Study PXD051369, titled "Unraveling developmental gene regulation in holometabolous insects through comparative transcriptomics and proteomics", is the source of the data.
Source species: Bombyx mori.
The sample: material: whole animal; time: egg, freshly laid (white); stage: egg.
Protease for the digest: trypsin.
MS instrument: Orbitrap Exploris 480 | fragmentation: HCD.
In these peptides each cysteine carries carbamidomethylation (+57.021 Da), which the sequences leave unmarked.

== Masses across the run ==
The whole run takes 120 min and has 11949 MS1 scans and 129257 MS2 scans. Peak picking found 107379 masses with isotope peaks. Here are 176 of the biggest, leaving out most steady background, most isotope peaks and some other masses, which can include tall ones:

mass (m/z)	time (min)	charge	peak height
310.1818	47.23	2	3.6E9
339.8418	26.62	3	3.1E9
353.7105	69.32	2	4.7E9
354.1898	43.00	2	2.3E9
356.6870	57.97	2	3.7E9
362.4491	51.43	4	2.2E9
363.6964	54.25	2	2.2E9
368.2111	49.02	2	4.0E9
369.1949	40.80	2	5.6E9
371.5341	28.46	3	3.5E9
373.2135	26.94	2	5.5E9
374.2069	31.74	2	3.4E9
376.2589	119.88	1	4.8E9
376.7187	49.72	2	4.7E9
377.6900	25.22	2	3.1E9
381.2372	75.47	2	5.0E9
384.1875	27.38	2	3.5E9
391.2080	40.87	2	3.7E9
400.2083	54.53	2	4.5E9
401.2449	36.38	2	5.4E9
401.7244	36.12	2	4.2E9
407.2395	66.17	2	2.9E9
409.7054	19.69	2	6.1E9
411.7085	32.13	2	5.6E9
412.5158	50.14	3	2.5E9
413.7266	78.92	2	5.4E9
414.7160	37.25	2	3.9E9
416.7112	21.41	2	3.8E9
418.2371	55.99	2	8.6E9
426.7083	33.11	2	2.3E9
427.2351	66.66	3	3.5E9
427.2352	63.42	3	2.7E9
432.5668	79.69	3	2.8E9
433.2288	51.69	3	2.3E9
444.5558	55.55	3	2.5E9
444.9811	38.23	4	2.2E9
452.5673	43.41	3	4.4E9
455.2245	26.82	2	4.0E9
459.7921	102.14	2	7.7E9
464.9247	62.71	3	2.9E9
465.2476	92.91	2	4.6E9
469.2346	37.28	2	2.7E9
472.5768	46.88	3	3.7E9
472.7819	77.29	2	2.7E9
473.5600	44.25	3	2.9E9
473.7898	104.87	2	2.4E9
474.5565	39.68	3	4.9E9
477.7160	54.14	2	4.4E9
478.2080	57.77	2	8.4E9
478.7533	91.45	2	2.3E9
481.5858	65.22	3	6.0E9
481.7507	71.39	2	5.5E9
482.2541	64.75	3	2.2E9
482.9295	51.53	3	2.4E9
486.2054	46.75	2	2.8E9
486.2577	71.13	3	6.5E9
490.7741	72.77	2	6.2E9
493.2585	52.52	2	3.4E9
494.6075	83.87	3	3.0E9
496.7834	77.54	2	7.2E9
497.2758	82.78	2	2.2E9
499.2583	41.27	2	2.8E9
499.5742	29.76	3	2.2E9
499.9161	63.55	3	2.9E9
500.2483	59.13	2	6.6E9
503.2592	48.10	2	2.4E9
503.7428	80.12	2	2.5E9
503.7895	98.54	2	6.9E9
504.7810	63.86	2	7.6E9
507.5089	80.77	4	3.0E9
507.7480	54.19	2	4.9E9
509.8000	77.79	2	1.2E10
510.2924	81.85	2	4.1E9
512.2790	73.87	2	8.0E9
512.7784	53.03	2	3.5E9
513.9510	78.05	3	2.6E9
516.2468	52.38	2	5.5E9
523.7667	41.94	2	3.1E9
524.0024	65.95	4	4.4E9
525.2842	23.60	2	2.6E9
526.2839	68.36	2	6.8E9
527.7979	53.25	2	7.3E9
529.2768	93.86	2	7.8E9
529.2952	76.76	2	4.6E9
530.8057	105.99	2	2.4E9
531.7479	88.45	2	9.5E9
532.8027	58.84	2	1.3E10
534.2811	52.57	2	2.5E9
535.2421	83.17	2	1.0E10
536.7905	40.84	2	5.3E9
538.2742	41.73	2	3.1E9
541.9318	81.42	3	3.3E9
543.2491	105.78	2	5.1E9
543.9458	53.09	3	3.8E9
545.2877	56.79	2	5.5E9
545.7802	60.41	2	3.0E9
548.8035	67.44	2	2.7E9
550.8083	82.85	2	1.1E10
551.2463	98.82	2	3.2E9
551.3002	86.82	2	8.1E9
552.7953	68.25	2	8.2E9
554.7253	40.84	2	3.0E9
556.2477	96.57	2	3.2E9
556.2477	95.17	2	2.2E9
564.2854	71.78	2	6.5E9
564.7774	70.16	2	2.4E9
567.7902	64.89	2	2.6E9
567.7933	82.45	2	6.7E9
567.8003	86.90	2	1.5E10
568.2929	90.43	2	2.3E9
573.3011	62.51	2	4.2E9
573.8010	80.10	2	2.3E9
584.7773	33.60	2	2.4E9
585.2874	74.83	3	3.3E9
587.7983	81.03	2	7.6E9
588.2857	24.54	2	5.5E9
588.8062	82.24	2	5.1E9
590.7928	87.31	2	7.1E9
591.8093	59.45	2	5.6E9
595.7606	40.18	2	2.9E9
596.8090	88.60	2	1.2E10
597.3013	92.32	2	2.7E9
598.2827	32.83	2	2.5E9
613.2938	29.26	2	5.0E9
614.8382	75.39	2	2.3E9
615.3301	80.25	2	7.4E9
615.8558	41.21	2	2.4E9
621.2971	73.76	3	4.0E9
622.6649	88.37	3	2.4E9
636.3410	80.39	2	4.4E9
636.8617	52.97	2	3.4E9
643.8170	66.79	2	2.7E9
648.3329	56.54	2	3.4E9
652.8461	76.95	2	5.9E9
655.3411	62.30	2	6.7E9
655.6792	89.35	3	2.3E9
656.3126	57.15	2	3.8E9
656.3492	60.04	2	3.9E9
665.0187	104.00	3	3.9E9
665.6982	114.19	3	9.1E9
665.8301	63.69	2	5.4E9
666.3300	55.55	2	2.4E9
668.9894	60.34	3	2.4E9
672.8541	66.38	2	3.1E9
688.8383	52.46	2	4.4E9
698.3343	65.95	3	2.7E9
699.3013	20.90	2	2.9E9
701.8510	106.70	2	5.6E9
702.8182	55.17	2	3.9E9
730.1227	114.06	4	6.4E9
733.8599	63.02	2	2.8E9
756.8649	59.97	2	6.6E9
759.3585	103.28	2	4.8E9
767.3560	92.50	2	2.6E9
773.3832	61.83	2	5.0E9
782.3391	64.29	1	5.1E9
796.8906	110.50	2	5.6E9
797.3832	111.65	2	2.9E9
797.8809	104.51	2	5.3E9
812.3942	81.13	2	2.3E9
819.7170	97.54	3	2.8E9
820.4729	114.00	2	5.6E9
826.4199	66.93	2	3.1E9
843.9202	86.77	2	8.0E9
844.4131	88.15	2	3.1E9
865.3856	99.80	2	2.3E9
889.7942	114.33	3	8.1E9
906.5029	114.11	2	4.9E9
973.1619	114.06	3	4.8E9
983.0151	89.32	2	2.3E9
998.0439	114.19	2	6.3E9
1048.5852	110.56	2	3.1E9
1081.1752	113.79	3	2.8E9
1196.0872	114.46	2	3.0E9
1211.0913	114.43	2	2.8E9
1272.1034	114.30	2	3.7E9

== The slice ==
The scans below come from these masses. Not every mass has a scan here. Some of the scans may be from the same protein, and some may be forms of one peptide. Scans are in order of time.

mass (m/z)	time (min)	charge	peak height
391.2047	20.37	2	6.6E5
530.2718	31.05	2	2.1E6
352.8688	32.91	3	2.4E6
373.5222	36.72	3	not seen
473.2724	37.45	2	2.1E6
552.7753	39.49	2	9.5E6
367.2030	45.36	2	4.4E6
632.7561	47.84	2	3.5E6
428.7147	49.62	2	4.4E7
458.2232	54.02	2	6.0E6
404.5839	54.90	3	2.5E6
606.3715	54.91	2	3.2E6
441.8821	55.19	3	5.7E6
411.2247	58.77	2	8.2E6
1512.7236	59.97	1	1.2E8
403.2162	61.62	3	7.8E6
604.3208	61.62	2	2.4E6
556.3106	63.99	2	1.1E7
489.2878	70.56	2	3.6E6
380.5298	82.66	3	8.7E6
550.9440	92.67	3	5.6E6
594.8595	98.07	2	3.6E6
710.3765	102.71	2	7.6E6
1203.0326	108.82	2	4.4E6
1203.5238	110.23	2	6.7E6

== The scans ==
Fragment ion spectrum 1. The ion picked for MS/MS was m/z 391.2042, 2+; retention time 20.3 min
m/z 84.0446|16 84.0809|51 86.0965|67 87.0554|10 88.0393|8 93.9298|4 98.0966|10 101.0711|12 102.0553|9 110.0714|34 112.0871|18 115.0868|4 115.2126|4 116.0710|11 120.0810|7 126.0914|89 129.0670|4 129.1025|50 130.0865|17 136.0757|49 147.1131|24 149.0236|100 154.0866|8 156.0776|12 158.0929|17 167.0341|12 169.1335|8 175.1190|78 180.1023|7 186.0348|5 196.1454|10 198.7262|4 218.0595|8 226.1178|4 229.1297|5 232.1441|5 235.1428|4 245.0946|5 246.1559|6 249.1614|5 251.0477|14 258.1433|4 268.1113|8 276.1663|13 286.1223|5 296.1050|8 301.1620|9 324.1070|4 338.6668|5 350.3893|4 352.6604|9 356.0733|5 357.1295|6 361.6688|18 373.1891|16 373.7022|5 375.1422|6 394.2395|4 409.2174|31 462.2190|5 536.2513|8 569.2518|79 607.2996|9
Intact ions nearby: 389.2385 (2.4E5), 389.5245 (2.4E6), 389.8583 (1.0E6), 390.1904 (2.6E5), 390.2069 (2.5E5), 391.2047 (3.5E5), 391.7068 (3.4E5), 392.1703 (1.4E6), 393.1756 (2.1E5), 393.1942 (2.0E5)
Peptide candidates: no peptide assigned

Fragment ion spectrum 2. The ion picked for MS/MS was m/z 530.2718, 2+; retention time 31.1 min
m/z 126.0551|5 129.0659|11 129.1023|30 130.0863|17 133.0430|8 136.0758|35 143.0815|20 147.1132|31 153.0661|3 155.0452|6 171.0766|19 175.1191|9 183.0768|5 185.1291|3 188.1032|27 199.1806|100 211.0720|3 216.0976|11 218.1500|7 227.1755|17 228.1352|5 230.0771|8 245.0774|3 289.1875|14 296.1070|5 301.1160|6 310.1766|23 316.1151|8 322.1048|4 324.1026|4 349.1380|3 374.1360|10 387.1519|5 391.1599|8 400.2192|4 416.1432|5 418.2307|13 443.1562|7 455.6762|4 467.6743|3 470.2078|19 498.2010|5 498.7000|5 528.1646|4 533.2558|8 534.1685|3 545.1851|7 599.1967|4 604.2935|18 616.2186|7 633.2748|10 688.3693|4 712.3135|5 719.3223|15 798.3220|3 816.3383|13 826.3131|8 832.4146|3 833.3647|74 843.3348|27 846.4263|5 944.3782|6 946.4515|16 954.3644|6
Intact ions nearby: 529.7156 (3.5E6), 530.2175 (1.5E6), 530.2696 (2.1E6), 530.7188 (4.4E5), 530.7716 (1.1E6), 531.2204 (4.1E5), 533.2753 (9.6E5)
Peptide candidates:
1. IINDADEAAK (firm, 99%)
Source protein: Succinate--CoA ligase [GDP-forming] subunit beta, mitochondrial (101740061, A0A8R1WKZ5)
Ion assignments:
y1-H2O: 129.1023
y1-NH3: 130.0863
int AA: 143.0815
y1: 147.1132
a2: 199.1806
y2: 218.1500
b2: 227.1755
int IN: 228.1352
int ND: 230.0771
int DE: 245.0774
y3: 289.1875
int NDA: 301.1160
int ADE: 316.1151
int ADEA: 387.1519
y4-H2O: 400.2192
int NDAD: 416.1432
y4: 418.2307
y5: 533.2558
y6: 604.2935
y7: 719.3223
y8-NH3: 816.3383
y8: 833.3647
y9: 946.4515

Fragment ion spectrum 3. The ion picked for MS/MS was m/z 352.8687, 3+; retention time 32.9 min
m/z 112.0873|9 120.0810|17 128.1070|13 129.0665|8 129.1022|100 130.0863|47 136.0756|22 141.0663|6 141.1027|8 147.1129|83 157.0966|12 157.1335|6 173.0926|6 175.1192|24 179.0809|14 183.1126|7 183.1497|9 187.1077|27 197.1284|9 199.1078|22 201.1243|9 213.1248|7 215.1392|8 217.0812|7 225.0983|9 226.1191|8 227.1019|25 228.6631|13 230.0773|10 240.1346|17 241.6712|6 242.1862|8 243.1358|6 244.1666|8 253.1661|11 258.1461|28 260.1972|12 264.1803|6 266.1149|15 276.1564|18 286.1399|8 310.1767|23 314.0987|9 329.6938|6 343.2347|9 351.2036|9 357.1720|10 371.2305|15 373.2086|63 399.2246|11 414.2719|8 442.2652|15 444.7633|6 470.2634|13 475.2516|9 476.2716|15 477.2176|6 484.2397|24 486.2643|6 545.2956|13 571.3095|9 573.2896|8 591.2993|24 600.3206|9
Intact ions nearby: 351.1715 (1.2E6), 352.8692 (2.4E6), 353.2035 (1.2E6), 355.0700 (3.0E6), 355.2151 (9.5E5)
Peptide candidates:
1. IKELAEPEK (firm, 99%)
Source protein: isopentenyl-diphosphate Delta-isomerase (693105, A0A8R1XCJ8)
Ion assignments:
y1-H2O: 129.1022
y1-NH3: 130.0863
y1: 147.1129
y3++: 187.1077
b2: 242.1862
y2-H2O: 258.1461
y2: 276.1564
a3: 343.2347
b3: 371.2305
y3: 373.2086
int KELA: 442.2652
y4-H2O: 484.2397
y5: 573.2896

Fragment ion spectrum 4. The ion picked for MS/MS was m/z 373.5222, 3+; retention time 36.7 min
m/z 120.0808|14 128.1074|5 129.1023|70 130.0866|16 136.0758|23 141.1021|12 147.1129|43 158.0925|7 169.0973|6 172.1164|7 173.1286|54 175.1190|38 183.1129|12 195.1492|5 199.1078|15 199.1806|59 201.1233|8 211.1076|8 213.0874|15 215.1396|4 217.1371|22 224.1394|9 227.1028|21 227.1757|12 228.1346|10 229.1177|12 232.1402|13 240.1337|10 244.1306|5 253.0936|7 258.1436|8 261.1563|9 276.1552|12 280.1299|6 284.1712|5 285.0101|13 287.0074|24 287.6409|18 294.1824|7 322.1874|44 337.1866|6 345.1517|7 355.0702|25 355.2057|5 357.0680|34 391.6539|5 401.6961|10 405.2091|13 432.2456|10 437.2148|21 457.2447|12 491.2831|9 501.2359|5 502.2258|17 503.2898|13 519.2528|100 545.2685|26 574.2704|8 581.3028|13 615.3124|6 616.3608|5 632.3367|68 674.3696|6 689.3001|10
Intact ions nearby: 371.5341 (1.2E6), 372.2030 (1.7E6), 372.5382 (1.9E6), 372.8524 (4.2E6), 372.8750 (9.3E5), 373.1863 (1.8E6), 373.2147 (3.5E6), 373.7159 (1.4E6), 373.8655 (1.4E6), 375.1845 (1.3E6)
Peptide candidates: no reliable match

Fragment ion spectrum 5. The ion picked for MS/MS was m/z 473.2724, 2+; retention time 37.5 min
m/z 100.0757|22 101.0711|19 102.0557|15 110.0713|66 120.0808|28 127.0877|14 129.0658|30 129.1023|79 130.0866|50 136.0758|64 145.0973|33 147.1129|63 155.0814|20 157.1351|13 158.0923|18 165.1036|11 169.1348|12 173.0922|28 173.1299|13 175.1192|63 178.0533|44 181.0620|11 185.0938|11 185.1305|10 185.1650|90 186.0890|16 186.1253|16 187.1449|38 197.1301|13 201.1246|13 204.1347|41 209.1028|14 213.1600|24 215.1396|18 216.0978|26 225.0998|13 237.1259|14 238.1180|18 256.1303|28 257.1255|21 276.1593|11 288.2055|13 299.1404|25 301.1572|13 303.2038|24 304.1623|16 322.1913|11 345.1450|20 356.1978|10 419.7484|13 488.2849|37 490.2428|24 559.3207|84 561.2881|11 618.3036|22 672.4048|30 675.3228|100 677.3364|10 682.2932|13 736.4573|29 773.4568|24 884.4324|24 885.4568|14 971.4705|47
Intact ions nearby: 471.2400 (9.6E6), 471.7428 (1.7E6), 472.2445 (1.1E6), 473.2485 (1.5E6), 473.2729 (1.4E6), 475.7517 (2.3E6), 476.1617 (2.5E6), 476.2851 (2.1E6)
Peptide candidates:
1. ATTLAGQVGK (firm, 99%)
Source protein: Mitochondrial import inner membrane translocase subunit Tim23 (101740917, A0A8R2AGP1)
Ion assignments:
imm Q: 101.0711
y1-H2O: 129.1023
y1-NH3: 130.0866
a2: 145.0973
y1: 147.1129
b2-H2O: 155.0814
b2: 173.0922
y2-H2O: 186.1253
y2: 204.1347
b3-H2O: 256.1303
int AGQ: 257.1255
y3: 303.2038
y5: 488.2849
y6: 559.3207
y7: 672.4048
y8: 773.4568

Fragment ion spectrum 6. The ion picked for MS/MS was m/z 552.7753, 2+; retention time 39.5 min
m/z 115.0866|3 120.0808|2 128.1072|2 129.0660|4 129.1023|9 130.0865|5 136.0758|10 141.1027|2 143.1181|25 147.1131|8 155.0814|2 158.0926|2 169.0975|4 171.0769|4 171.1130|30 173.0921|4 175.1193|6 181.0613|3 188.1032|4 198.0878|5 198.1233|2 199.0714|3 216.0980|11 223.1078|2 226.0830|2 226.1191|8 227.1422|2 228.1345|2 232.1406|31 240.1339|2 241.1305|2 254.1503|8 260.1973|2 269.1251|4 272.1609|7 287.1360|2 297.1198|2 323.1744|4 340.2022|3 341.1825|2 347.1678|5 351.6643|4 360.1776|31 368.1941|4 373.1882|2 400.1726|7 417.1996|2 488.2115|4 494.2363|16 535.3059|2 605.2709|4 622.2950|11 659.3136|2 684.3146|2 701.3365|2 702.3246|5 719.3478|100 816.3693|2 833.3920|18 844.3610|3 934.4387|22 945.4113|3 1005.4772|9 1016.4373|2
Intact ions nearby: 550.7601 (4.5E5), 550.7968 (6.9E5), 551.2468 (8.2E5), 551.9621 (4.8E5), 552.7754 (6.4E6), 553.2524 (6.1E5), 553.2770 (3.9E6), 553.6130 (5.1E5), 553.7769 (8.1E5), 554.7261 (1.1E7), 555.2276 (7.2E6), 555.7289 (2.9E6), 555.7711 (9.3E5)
Peptide candidates:
1. VATNPQFDGR (firm, 99%)
Source protein: GB1/RHD3-type G domain-containing protein (A0A8R2GAG9)
Ion assignments:
imm F: 120.0808
a2: 143.1181
int AT-H2O: 155.0814
y1-NH3: 158.0926
b2: 171.1130
int AT: 173.0921
y1: 175.1193
int TN-CO: 188.1032
int TN-H2O: 198.0878
int PQ-CO: 198.1233
int TN: 216.0980
int PQ: 226.1191
y2: 232.1406
b3-H2O: 254.1503
int ATN-H2O: 269.1251
b3: 272.1609
int ATN: 287.1360
y3: 347.1678
y6-NH3++: 351.6643
y6++: 360.1776
b4-H2O: 368.1941
int PQF: 373.1882
y7++: 417.1996
int PQFD: 488.2115
y4: 494.2363
y5-NH3: 605.2709
y5: 622.2950
y6-H2O: 701.3365
y6-NH3: 702.3246
y6: 719.3478
y7-NH3: 816.3693
y7: 833.3920
y8: 934.4387
y9: 1005.4772

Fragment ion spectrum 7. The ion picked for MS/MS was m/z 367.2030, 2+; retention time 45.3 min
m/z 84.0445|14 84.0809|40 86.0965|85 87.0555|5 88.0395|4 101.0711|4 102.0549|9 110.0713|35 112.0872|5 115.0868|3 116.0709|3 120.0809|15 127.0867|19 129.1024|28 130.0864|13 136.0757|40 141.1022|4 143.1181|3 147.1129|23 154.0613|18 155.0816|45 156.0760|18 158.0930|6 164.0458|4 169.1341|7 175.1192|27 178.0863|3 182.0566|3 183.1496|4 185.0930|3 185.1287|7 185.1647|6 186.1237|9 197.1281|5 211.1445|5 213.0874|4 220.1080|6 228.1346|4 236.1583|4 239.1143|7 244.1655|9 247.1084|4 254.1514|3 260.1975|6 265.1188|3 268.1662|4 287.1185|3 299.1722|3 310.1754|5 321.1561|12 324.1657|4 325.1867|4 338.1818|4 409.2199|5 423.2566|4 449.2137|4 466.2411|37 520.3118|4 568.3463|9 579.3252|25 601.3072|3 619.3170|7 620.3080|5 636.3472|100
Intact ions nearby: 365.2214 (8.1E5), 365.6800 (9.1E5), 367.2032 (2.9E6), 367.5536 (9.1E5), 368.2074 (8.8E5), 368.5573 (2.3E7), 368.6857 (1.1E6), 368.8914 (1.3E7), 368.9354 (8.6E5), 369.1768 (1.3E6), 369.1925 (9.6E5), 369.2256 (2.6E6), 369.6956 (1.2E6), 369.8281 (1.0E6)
Peptide candidates:
1. PGLGAYR (firm, 99%)
Source protein: Chorion early B (ErB.2, Q17215)
Ion assignments:
imm L/I: 86.0965
imm R-NH3: 112.0872
a2: 127.0867
imm Y: 136.0757
b2: 155.0816
y1-NH3: 158.0930
y1: 175.1192
int GLG: 228.1346
b3: 268.1662
int GLGA: 299.1722
y2-NH3: 321.1561
b4: 325.1867
y2: 338.1818
y3: 409.2199
y4-NH3: 449.2137
y4: 466.2411
y5: 579.3252
y6-NH3: 619.3170
y6: 636.3472

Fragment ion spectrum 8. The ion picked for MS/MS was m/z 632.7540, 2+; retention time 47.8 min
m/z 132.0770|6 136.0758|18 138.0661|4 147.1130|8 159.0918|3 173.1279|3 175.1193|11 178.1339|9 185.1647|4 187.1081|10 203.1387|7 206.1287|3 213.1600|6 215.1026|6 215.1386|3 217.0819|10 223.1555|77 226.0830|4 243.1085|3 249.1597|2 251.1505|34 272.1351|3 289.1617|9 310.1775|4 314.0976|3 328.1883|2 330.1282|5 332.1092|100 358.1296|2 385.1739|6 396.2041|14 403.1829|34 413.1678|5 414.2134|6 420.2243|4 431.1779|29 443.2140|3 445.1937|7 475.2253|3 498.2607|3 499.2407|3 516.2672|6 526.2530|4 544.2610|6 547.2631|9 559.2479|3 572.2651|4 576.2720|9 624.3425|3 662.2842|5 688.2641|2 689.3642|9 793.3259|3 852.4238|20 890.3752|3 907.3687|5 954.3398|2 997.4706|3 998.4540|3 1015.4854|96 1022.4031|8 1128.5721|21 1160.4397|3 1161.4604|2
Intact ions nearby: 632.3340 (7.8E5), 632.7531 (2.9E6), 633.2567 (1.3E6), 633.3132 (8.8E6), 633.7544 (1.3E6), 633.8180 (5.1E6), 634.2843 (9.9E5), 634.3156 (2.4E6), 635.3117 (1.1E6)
Peptide candidates:
1. NQDNMDGWER (good, 90%)
Source protein: UMP-CMP kinase (732890, Q1HQ94)
Ion assignments:
imm W: 159.0918
y1: 175.1193
b2-NH3: 226.0830
b2: 243.1085
b3: 358.1296
y4: 547.2631
y5: 662.2842
y6: 793.3259
y7: 907.3687
y8: 1022.4031

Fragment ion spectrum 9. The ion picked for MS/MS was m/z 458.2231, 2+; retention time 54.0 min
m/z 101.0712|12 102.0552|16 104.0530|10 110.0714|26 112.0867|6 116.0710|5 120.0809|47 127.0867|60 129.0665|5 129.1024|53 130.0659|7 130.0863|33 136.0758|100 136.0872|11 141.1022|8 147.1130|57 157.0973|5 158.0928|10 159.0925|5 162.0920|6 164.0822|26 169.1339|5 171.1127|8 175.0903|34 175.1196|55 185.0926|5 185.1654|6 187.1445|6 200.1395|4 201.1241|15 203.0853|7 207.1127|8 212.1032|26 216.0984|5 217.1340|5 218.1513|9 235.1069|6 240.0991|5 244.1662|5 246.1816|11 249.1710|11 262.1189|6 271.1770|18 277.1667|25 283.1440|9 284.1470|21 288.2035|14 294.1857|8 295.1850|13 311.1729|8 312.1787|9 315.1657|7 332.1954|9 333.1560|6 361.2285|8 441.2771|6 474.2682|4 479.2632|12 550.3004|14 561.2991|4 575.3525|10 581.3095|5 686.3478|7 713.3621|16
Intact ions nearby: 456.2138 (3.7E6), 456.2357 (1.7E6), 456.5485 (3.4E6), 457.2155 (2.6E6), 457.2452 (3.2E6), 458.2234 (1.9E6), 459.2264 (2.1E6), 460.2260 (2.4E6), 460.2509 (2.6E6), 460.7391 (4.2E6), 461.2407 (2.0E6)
Peptide candidates:
1. AMYAFNAK (good, 95%)
Source protein: GB1/RHD3-type G domain-containing protein (A0A8R2GAG9)
Ion assignments:
imm M: 104.0530
imm F: 120.0809
y1-H2O: 129.1024
y1-NH3: 130.0863
imm Y: 136.0758
y1: 147.1130
a2: 175.0903
y2-H2O: 200.1395
y2-NH3: 201.1241
b2: 203.0853
y2: 218.1513
y3-NH3: 315.1657
y3: 332.1954
int AFN: 333.1560
y4: 479.2632
y5: 550.3004
y6: 713.3621

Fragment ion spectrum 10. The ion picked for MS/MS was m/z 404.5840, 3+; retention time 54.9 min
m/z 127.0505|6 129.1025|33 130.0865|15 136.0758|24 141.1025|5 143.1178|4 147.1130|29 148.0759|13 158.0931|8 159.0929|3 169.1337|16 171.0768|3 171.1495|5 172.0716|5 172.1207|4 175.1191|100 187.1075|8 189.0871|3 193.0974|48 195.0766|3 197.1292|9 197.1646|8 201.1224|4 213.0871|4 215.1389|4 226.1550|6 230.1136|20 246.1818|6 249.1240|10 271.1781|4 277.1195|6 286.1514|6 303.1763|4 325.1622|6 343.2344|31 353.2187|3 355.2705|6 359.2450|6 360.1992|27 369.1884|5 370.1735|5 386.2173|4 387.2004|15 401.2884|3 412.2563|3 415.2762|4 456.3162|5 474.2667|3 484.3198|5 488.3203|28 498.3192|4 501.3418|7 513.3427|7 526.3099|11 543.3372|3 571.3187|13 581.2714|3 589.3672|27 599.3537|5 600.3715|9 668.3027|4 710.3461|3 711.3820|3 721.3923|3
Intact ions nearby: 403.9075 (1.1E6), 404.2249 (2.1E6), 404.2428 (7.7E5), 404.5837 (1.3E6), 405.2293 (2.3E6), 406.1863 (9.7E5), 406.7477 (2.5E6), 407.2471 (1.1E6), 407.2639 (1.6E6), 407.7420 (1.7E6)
Peptide candidates:
1. KILEQSGLPVK (firm, 99%)
Source protein: Succinate--CoA ligase [GDP-forming] subunit beta, mitochondrial (101740061, A0A8R1WKZ5)
Ion assignments:
y1-H2O: 129.1025
y1-NH3: 130.0865
y1: 147.1130
b3-H2O++: 169.1337
y3++: 172.1207
y2: 246.1818
y3: 343.2344
b3: 355.2705
y4: 456.3162
y5: 513.3427
y6: 600.3715

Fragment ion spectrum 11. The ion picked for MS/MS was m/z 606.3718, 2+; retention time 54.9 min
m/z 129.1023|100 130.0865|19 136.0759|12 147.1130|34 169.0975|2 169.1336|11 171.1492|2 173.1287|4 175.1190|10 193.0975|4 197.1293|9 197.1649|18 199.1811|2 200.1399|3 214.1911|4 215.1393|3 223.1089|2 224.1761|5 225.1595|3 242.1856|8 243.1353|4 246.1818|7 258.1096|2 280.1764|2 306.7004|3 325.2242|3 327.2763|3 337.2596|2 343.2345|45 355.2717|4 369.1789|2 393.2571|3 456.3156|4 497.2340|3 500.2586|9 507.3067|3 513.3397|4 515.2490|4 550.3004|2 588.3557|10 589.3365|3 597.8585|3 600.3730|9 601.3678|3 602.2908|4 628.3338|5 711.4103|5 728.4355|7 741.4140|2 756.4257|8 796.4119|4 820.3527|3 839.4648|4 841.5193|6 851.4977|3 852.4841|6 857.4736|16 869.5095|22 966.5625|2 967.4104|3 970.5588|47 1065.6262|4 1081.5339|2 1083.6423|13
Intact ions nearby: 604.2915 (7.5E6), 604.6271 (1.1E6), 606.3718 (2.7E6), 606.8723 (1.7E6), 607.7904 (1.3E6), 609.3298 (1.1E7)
Same neutral mass as scan 10, in a different charge state and at about the same time. The peaks in common include scan 10's b3, y1, y2, y3, y4, y5 and y6.
Peptide candidates:
1. KILEQSGLPVK (firm, 99%)
Source protein: Succinate--CoA ligase [GDP-forming] subunit beta, mitochondrial (101740061, A0A8R1WKZ5)
Ion assignments:
y1-H2O: 129.1023
y1-NH3: 130.0865
y1: 147.1130
int PV-CO: 169.1336
int PV: 197.1293
a2: 214.1911
int LE-CO: 215.1393
b2-H2O: 224.1761
b2-NH3: 225.1595
b2: 242.1856
int LE: 243.1353
y2: 246.1818
int EQ: 258.1096
y3-H2O: 325.2242
a3: 327.2763
b3-H2O: 337.2596
y3: 343.2345
b3: 355.2717
y4: 456.3156
y5: 513.3397
precursor-NH3++: 597.8585
y6: 600.3730
y7-NH3: 711.4103
y7: 728.4355
b7: 756.4257
y8-H2O: 839.4648
a8: 841.5193
b8-H2O: 851.4977
b8-NH3: 852.4841
y8: 857.4736
b8: 869.5095
b9: 966.5625
y9: 970.5588
b10: 1065.6262
y10: 1083.6423

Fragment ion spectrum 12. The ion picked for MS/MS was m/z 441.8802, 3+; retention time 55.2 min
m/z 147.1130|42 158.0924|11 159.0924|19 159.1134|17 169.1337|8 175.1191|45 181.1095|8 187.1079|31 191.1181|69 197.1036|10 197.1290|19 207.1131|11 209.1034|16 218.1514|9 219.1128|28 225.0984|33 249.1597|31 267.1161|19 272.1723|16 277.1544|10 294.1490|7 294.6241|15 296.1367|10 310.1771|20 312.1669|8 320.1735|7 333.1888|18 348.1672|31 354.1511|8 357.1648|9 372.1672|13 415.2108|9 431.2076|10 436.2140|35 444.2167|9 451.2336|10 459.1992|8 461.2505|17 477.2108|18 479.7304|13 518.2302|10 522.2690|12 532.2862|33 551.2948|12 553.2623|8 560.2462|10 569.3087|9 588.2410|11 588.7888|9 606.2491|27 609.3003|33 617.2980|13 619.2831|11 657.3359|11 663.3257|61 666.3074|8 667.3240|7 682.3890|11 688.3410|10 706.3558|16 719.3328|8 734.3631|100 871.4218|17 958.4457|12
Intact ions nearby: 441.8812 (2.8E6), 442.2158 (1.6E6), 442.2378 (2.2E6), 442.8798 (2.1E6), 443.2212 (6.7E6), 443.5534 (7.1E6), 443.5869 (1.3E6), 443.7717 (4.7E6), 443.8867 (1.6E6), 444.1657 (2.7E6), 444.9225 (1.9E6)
Peptide candidates:
1. FAFSHAMAQSAR (firm, 99%)
Source protein: DUF155 domain-containing protein (A0A8R1WIQ8)
Ion assignments:
y1-NH3: 158.0924
y1: 175.1191
int HA-CO: 181.1095
a2: 191.1181
int SH-CO: 197.1036
int HA: 209.1034
b2: 219.1128
int SH: 225.0984
int SHA: 296.1367
y3: 333.1888
b3-H2O: 348.1672
int FSH: 372.1672
y8++: 436.2140
y4-NH3: 444.2167
y4: 461.2505
y9++: 479.7304
y5: 532.2862
y10++: 553.2623
y11++: 588.7888
y6: 663.3257
y7: 734.3631
y8: 871.4218
y9: 958.4457
Probably mixed in: KMEEVPSAFER, 3+, precursor 441.55. Ions: y3 451.2336, b4 518.2302, y4 522.2690, y5 609.3003, b5 617.2980, y6 706.3558

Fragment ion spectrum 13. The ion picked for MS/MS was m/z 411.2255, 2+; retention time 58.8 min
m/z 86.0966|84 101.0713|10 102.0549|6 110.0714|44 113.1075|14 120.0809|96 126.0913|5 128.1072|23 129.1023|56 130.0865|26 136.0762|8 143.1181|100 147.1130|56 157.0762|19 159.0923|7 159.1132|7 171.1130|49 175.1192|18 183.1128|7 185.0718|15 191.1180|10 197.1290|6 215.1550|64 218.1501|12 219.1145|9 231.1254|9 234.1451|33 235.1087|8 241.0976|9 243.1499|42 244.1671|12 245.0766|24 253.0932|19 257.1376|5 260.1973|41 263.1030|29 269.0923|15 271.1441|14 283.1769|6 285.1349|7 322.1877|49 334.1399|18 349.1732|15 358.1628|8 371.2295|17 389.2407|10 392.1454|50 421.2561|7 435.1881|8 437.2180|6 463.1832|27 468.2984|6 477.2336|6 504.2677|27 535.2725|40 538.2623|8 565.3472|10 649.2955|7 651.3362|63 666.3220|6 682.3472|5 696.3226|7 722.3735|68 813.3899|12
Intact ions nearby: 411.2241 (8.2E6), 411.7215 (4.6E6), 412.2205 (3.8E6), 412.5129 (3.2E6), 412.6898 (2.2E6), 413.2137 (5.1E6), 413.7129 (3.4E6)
Peptide candidates:
1. VAFDEIK (firm, 98%)
Source protein: UMP-CMP kinase (732890, Q1HQ94)
Ion assignments:
imm L/I: 86.0966
imm E: 102.0549
imm F: 120.0809
y1-H2O: 129.1023
y1-NH3: 130.0865
a2: 143.1181
y1: 147.1130
b2: 171.1130
int AF-CO: 191.1180
int AF: 219.1145
int FD-CO: 235.1087
int DE: 245.0766
y2: 260.1973
int FD: 263.1030
int AFD: 334.1399
int DEI: 358.1628
y3-H2O: 371.2295
y3: 389.2407
int FDE: 392.1454
int AFDE: 463.1832
y4: 504.2677
y5: 651.3362
y6: 722.3735

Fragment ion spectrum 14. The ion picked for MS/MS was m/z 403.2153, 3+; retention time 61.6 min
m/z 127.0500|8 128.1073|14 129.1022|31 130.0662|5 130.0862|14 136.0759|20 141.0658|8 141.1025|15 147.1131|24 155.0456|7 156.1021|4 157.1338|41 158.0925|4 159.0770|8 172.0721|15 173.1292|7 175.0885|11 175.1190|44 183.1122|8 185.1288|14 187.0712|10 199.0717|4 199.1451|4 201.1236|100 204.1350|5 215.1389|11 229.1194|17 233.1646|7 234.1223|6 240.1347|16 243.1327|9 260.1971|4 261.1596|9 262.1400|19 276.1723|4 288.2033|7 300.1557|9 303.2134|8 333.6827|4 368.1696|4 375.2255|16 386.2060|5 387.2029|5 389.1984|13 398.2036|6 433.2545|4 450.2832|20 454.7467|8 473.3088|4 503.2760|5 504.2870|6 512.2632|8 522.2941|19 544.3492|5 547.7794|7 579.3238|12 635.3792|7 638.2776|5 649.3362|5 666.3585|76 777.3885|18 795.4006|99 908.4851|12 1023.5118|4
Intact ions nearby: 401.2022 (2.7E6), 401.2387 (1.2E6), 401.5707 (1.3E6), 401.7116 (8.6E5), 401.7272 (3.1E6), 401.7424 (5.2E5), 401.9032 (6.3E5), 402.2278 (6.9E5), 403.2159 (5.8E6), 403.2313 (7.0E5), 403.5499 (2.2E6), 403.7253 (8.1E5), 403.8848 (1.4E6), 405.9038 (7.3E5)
Peptide candidates:
1. LADIESEFKR (firm, 99%)
Source protein: GB1/RHD3-type G domain-containing protein (A0A8R2GAG9)
Ion assignments:
a2: 157.1338
y1-NH3: 158.0925
int AD-CO: 159.0770
y1: 175.1190
b2: 185.1288
int AD: 187.0712
int DI-CO: 201.1236
int IE-CO: 215.1389
int DI: 229.1194
int IE: 243.1327
int FK: 276.1723
b3: 300.1557
y2: 303.2134
y5++: 333.6827
y6-H2O++: 389.1984
y6++: 398.2036
y3-NH3: 433.2545
y3: 450.2832
y7++: 454.7467
y8++: 512.2632
y9++: 547.7794
y4: 579.3238
y5-NH3: 649.3362
y5: 666.3585
y6-H2O: 777.3885
y6: 795.4006
y7: 908.4851
y8: 1023.5118

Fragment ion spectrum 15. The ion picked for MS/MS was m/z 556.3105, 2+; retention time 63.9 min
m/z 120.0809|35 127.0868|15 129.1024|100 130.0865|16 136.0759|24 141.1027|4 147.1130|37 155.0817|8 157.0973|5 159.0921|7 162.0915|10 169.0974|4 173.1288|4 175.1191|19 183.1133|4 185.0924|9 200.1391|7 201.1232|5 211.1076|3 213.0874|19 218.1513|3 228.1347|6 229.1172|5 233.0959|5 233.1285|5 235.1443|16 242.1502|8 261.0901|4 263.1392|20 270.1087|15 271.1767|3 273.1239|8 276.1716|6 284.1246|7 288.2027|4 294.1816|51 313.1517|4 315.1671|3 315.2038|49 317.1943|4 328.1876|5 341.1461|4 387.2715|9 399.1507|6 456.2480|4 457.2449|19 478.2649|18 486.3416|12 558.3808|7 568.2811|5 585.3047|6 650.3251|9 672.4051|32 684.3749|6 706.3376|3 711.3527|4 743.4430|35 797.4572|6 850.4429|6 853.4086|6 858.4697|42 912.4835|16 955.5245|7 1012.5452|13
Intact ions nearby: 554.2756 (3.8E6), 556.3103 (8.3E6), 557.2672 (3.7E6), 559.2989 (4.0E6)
Peptide candidates:
1. AKDLVQYFK (firm, 99%)
Source protein: GB1/RHD3-type G domain-containing protein (A0A8R2GAG9)
Ion assignments:
imm F: 120.0809
y1-H2O: 129.1024
y1-NH3: 130.0865
imm Y: 136.0759
y1: 147.1130
b2-NH3: 183.1133
b2: 200.1391
y2-H2O: 276.1716
y2: 294.1816
b3: 315.1671
int DLV: 328.1876
int DLVQ: 456.2480
y3: 457.2449
y4-NH3: 568.2811
y4: 585.3047
y5: 684.3749
y6: 797.4572
y7: 912.4835

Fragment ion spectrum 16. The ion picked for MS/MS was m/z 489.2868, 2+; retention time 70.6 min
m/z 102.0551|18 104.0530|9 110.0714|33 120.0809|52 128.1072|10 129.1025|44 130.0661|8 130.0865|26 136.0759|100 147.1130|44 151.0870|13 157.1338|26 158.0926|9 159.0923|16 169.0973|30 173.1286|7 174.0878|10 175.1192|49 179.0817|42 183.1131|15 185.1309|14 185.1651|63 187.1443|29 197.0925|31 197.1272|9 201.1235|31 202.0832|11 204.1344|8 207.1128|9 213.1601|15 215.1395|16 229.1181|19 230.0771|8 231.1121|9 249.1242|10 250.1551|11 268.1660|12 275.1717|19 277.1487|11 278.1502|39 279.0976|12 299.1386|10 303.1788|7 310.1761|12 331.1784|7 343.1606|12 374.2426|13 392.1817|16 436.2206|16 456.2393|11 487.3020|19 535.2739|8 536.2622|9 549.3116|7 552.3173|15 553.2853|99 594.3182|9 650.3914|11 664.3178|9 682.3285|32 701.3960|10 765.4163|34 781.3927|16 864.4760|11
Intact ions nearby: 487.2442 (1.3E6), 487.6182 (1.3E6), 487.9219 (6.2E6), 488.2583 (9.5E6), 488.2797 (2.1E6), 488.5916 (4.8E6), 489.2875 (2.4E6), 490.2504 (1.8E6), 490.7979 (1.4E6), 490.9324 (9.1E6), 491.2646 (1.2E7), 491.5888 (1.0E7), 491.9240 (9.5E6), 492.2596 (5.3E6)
Peptide candidates:
1. IVDNLLYK (good, 95%)
Source protein: RING-type E3 ubiquitin transferase (A0A8R1WG17)
Ion assignments:
y1-H2O: 129.1025
y1-NH3: 130.0865
imm Y: 136.0759
y1: 147.1130
a2: 185.1651
b2: 213.1601
y2: 310.1761
int DNL: 343.1606
y5: 650.3914
y6: 765.4163
y7: 864.4760

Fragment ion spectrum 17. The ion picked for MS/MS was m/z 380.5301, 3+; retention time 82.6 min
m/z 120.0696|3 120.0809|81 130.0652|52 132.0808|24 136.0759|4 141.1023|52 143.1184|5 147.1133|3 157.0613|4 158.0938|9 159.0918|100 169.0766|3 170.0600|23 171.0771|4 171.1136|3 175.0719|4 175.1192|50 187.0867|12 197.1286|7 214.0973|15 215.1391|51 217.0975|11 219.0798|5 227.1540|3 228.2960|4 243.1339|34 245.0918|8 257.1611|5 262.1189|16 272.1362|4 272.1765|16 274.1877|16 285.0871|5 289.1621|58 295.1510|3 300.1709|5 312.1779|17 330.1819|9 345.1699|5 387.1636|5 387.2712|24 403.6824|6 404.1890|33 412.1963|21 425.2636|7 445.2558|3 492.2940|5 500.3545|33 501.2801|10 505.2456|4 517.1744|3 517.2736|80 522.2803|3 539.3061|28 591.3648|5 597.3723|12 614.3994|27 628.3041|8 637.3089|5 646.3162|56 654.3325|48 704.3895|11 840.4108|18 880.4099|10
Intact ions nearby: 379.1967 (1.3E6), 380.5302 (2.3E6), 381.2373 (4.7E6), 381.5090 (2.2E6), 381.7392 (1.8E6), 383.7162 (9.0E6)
Peptide candidates:
1. LWWDNLHR (firm, 98%)
Source protein: isopentenyl-diphosphate Delta-isomerase (693105, A0A8R1XCJ8)
Ion assignments:
y1-NH3: 158.0938
imm W: 159.0918
y1: 175.1192
a2: 272.1765
y2-NH3: 295.1510
b2: 300.1709
y2: 312.1779
y6-NH3++: 412.1963
y3: 425.2636
y4-NH3: 522.2803
y4: 539.3061
y5-NH3: 637.3089
y5: 654.3325
y6: 840.4108

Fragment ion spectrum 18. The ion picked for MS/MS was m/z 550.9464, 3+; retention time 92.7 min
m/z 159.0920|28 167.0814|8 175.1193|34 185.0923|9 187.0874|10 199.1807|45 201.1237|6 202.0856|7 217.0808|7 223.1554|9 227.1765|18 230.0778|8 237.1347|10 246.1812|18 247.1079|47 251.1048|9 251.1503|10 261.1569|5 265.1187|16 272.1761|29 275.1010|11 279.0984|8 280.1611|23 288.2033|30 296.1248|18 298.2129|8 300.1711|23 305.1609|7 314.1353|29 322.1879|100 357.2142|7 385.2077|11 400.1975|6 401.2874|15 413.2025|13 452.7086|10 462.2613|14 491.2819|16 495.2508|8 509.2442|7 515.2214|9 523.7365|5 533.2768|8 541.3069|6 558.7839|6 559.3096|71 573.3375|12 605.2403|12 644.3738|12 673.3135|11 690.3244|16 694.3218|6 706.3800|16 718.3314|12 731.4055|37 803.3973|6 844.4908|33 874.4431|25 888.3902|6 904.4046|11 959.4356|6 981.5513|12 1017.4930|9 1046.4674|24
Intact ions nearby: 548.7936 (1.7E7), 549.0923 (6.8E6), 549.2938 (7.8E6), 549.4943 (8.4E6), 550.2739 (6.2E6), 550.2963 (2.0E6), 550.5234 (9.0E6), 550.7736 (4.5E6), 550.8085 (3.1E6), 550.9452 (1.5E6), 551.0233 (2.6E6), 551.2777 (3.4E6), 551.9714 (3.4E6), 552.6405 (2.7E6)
Peptide candidates:
1. EYDYVHLSAGDLLR (good, 90%)
Source protein: UMP-CMP kinase (732890, Q1HQ94)
Ion assignments:
y1: 175.1193
a2: 265.1187
b2-H2O: 275.1010
y2: 288.2033
int YVH: 400.1975
y3: 401.2874
y9++: 491.2819
y5: 573.3375
y6: 644.3738
b12-H2O++: 673.3135
y7: 731.4055
y8: 844.4908
y9: 981.5513
Probably mixed in: LWSAGHHDIVNDFFPSEVK, 4+, precursor 550.27. Ions: y2 246.1812, b2 300.1711, y5 559.3096, y6 706.3800, b8 904.4046, b9 1017.4930

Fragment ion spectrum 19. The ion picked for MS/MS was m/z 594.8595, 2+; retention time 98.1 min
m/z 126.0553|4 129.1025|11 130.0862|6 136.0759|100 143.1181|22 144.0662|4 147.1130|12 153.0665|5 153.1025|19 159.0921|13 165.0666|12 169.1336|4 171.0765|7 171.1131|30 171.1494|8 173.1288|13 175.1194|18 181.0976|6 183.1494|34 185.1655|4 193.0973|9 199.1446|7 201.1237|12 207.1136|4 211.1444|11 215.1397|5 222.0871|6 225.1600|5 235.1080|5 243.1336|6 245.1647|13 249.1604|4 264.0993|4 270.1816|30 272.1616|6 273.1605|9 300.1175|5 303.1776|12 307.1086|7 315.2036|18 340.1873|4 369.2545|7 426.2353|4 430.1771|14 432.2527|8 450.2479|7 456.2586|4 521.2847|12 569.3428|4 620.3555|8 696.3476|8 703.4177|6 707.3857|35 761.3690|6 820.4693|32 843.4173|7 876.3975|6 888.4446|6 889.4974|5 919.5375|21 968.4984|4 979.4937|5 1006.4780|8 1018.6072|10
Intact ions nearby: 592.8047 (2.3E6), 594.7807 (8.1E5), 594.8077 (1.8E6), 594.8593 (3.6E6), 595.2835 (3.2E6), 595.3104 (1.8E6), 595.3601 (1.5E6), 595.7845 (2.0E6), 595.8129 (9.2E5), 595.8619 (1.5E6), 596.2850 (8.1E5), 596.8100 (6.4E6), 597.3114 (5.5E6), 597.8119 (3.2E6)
Peptide candidates:
1. AVVVISVAGAFR (firm, 99%)
Source protein: GB1/RHD3-type G domain-containing protein (A0A8R2GAG9)
Ion assignments:
a2: 143.1181
b2-H2O: 153.1025
b2: 171.1131
y1: 175.1194
b3: 270.1816
b4: 369.2545
y4: 450.2479
y5: 521.2847
y6: 620.3555
y7: 707.3857
y8: 820.4693
y9: 919.5375
y10: 1018.6072

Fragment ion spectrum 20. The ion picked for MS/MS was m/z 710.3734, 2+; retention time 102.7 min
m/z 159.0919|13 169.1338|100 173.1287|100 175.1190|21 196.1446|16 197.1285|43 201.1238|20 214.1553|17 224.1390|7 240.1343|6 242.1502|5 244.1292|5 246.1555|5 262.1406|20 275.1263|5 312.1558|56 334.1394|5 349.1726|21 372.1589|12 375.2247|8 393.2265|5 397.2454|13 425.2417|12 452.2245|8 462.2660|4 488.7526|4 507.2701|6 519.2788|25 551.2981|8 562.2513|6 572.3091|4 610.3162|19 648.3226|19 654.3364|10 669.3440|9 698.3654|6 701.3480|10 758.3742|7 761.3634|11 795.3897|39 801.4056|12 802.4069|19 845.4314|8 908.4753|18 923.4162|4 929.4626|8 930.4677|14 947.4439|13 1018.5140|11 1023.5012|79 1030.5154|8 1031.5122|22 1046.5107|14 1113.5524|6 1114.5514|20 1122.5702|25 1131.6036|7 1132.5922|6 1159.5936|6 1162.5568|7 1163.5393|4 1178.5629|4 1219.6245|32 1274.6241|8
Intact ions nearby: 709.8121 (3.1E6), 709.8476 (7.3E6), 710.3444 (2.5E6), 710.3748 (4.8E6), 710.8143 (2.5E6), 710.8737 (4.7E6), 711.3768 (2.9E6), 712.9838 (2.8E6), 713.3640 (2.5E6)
Peptide candidates:
1. TVPVDIFEGISDK (firm, 99%)
Source protein: Succinate--CoA ligase [GDP-forming] subunit beta, mitochondrial (101740061, A0A8R1WKZ5)
Ion assignments:
int VP-CO: 169.1338
a2: 173.1287
int VP: 197.1285
b2: 201.1238
y2-H2O: 244.1292
y2: 262.1406
int PVD: 312.1558
int FEG: 334.1394
y3: 349.1726
b4: 397.2454
int PVDI: 425.2417
y5: 519.2788
int PVDIF: 572.3091
y11++: 610.3162
y6: 648.3226
int PVDIFE: 701.3480
y7: 795.3897
y8: 908.4753
y9: 1023.5012
y10: 1122.5702
y11: 1219.6245
Probably mixed in: QIM[+15.9949]TQFFNFAR, 2+, precursor 709.85. Ions: y1 175.1190, b2 242.1502, y2 246.1555, y3 393.2265, y4 507.2701, y5 654.3364, y6 801.4056, y7 929.4626, y8 1030.5154

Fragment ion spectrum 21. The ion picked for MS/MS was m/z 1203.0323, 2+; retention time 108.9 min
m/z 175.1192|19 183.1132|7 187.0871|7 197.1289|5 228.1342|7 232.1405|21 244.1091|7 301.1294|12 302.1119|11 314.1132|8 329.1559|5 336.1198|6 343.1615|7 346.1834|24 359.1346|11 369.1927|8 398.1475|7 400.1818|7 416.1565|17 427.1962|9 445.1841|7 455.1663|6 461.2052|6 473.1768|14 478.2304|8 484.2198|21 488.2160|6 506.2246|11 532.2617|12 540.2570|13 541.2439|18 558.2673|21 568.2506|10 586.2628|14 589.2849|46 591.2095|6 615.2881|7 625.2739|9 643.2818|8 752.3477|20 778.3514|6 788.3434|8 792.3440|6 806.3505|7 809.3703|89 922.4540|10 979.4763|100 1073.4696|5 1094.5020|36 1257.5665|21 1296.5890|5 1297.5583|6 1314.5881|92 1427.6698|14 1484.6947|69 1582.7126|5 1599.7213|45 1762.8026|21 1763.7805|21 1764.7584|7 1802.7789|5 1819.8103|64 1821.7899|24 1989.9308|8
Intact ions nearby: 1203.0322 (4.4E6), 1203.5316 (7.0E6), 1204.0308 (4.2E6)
Peptide candidates:
1. GGWDGLGYDGLGYDGIGYGWNGR (firm, 99%)
Source protein: Chorion early B (ErB.2, Q17215)
Ion assignments:
y1: 175.1192
int GLG: 228.1342
y2: 232.1405
int GW: 244.1091
b3: 301.1294
int WD: 302.1119
y3-NH3: 329.1559
int GYD: 336.1198
int DGLG: 343.1615
y3: 346.1834
int GWD: 359.1346
b4-H2O: 398.1475
b4: 416.1565
a5: 445.1841
b5-H2O: 455.1663
b5: 473.1768
y4: 532.2617
a6: 558.2673
b6-H2O: 568.2506
b6: 586.2628
y5: 589.2849
a7: 615.2881
b7-H2O: 625.2739
b7: 643.2818
y6: 752.3477
a8: 778.3514
b8-H2O: 788.3434
y7-NH3: 792.3440
b8: 806.3505
y7: 809.3703
y8: 922.4540
y9: 979.4763
b11-H2O: 1073.4696
y10: 1094.5020
y11: 1257.5665
y12-H2O: 1296.5890
y12-NH3: 1297.5583
y12: 1314.5881
y13: 1427.6698
y14: 1484.6947
y15: 1599.7213
y17-NH3: 1802.7789
y17: 1819.8103

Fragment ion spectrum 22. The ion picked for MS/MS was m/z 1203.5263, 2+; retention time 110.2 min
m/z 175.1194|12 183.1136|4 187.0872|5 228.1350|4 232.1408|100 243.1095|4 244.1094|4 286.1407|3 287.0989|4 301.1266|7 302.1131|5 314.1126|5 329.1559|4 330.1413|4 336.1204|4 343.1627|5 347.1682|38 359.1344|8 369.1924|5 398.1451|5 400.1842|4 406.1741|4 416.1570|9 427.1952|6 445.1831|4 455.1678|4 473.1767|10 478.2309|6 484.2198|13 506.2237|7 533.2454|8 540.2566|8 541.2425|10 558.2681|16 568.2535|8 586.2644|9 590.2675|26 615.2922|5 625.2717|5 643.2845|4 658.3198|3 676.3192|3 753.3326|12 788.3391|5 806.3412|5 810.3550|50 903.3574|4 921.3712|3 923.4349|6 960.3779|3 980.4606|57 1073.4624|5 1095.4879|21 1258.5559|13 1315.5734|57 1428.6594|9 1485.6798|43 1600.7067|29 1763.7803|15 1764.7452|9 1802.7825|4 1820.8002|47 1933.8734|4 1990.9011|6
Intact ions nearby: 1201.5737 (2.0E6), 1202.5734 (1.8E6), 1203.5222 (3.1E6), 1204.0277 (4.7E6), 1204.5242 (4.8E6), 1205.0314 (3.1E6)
Compared with scan 21, this peptide measures about 0.99 Da heavier. Shared peaks include that scan's b3, b4, b5, b6, b7, b8, y1 and y2. Shifted by that mass: that scan's y3 to 347.1682, y4 to 533.2454, y5 to 590.2675, y6 to 753.3326, y7 to 810.3550.
Peptide candidates:
1. GGWDGLGYDGLGYDGIGYGWN[+0.9840]GR (firm, 99%)
Source protein: Chorion early B (ErB.2, Q17215)
Ion assignments:
y1: 175.1194
int GLG: 228.1350
y2: 232.1408
int GW: 244.1094
int DGL: 286.1407
b3: 301.1266
int WD: 302.1131
y3-H2O: 329.1559
y3-NH3: 330.1413
int GYD: 336.1204
int DGLG: 343.1627
y3: 347.1682
int GWD: 359.1344
b4-H2O: 398.1451
b4: 416.1570
a5: 445.1831
b5-H2O: 455.1678
b5: 473.1767
y4: 533.2454
a6: 558.2681
b6-H2O: 568.2535
b6: 586.2644
y5: 590.2675
a7: 615.2922
b7-H2O: 625.2717
b7: 643.2845
y6: 753.3326
b8-H2O: 788.3391
b8: 806.3412
y7: 810.3550
b9-H2O: 903.3574
b9: 921.3712
y8: 923.4349
b10-H2O: 960.3779
y9: 980.4606
b11-H2O: 1073.4624
y10: 1095.4879
y11: 1258.5559
y12: 1315.5734
y13: 1428.6594
y14: 1485.6798
y15: 1600.7067
y16: 1763.7803
y17-H2O: 1802.7825
y17: 1820.8002
y18: 1933.8734
y19: 1990.9011

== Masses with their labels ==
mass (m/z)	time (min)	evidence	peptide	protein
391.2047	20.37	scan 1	unassigned	-
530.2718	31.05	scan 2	IINDADEAAK	Succinate--CoA ligase [GDP-forming] subunit beta, mitochondrial (A0A8R1WKZ5)
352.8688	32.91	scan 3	IKELAEPEK	isopentenyl-diphosphate Delta-isomerase (A0A8R1XCJ8)
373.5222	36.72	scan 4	unassigned	-
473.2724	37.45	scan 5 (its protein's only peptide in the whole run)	ATTLAGQVGK	Mitochondrial import inner membrane translocase subunit Tim23 (A0A8R2AGP1) (rests on one peptide)
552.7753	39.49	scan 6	VATNPQFDGR	GB1/RHD3-type G domain-containing protein (A0A8R2GAG9)
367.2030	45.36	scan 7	PGLGAYR	ErB.2
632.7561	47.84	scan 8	NQDNMDGWER	UMP-CMP kinase (Q1HQ94)
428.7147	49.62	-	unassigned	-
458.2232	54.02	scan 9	AMYAFNAK	GB1/RHD3-type G domain-containing protein (A0A8R2GAG9)
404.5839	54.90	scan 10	KILEQSGLPVK	Succinate--CoA ligase [GDP-forming] subunit beta, mitochondrial (A0A8R1WKZ5)
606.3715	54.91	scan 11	KILEQSGLPVK	Succinate--CoA ligase [GDP-forming] subunit beta, mitochondrial (A0A8R1WKZ5)
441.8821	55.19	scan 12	FAFSHAMAQSAR	DUF155 domain-containing protein (A0A8R1WIQ8)
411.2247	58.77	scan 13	VAFDEIK	UMP-CMP kinase (Q1HQ94)
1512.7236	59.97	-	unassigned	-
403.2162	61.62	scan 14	LADIESEFKR	GB1/RHD3-type G domain-containing protein (A0A8R2GAG9)
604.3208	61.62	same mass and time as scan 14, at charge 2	LADIESEFKR	GB1/RHD3-type G domain-containing protein (A0A8R2GAG9)
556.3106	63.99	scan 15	AKDLVQYFK	GB1/RHD3-type G domain-containing protein (A0A8R2GAG9)
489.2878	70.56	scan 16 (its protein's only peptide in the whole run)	IVDNLLYK	RING-type E3 ubiquitin transferase (A0A8R1WG17) (rests on one peptide)
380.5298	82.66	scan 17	LWWDNLHR	isopentenyl-diphosphate Delta-isomerase (A0A8R1XCJ8)
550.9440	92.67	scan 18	EYDYVHLSAGDLLR	UMP-CMP kinase (Q1HQ94)
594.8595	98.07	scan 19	AVVVISVAGAFR	GB1/RHD3-type G domain-containing protein (A0A8R2GAG9)
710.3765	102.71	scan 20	TVPVDIFEGISDK	Succinate--CoA ligase [GDP-forming] subunit beta, mitochondrial (A0A8R1WKZ5)
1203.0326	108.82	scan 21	GGWDGLGYDGLGYDGIGYGWNGR	ErB.2
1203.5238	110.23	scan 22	GGWDGLGYDGLGYDGIGYGWN[+0.9840]GR	ErB.2

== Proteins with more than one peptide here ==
- Scans 2, 10, 11 and 20: 3 peptides of Succinate--CoA ligase [GDP-forming] subunit beta, mitochondrial (101740061, A0A8R1WKZ5). These scans cover residues 181-193 and 394-414 of its 421 residues.
- Scans 3 and 17: 2 peptides of isopentenyl-diphosphate Delta-isomerase (693105, A0A8R1XCJ8). These scans cover residues 227-243 of its 251 residues.
- Scans 6, 9, 14, 15 and 19: 5 peptides of GB1/RHD3-type G domain-containing protein (A0A8R2GAG9). These scans cover residues 80-91, 295-314, 341-349 and 417-424 of its 581 residues.
- Scans 7, 21 and 22: 2 peptides of Chorion early B (ErB.2, Q17215). These scans cover residues 28-57 of its 193 residues.
- Scans 8, 13 and 18: 3 peptides of UMP-CMP kinase (732890, Q1HQ94). These scans cover residues 41-54, 107-116 and 201-207 of its 209 residues.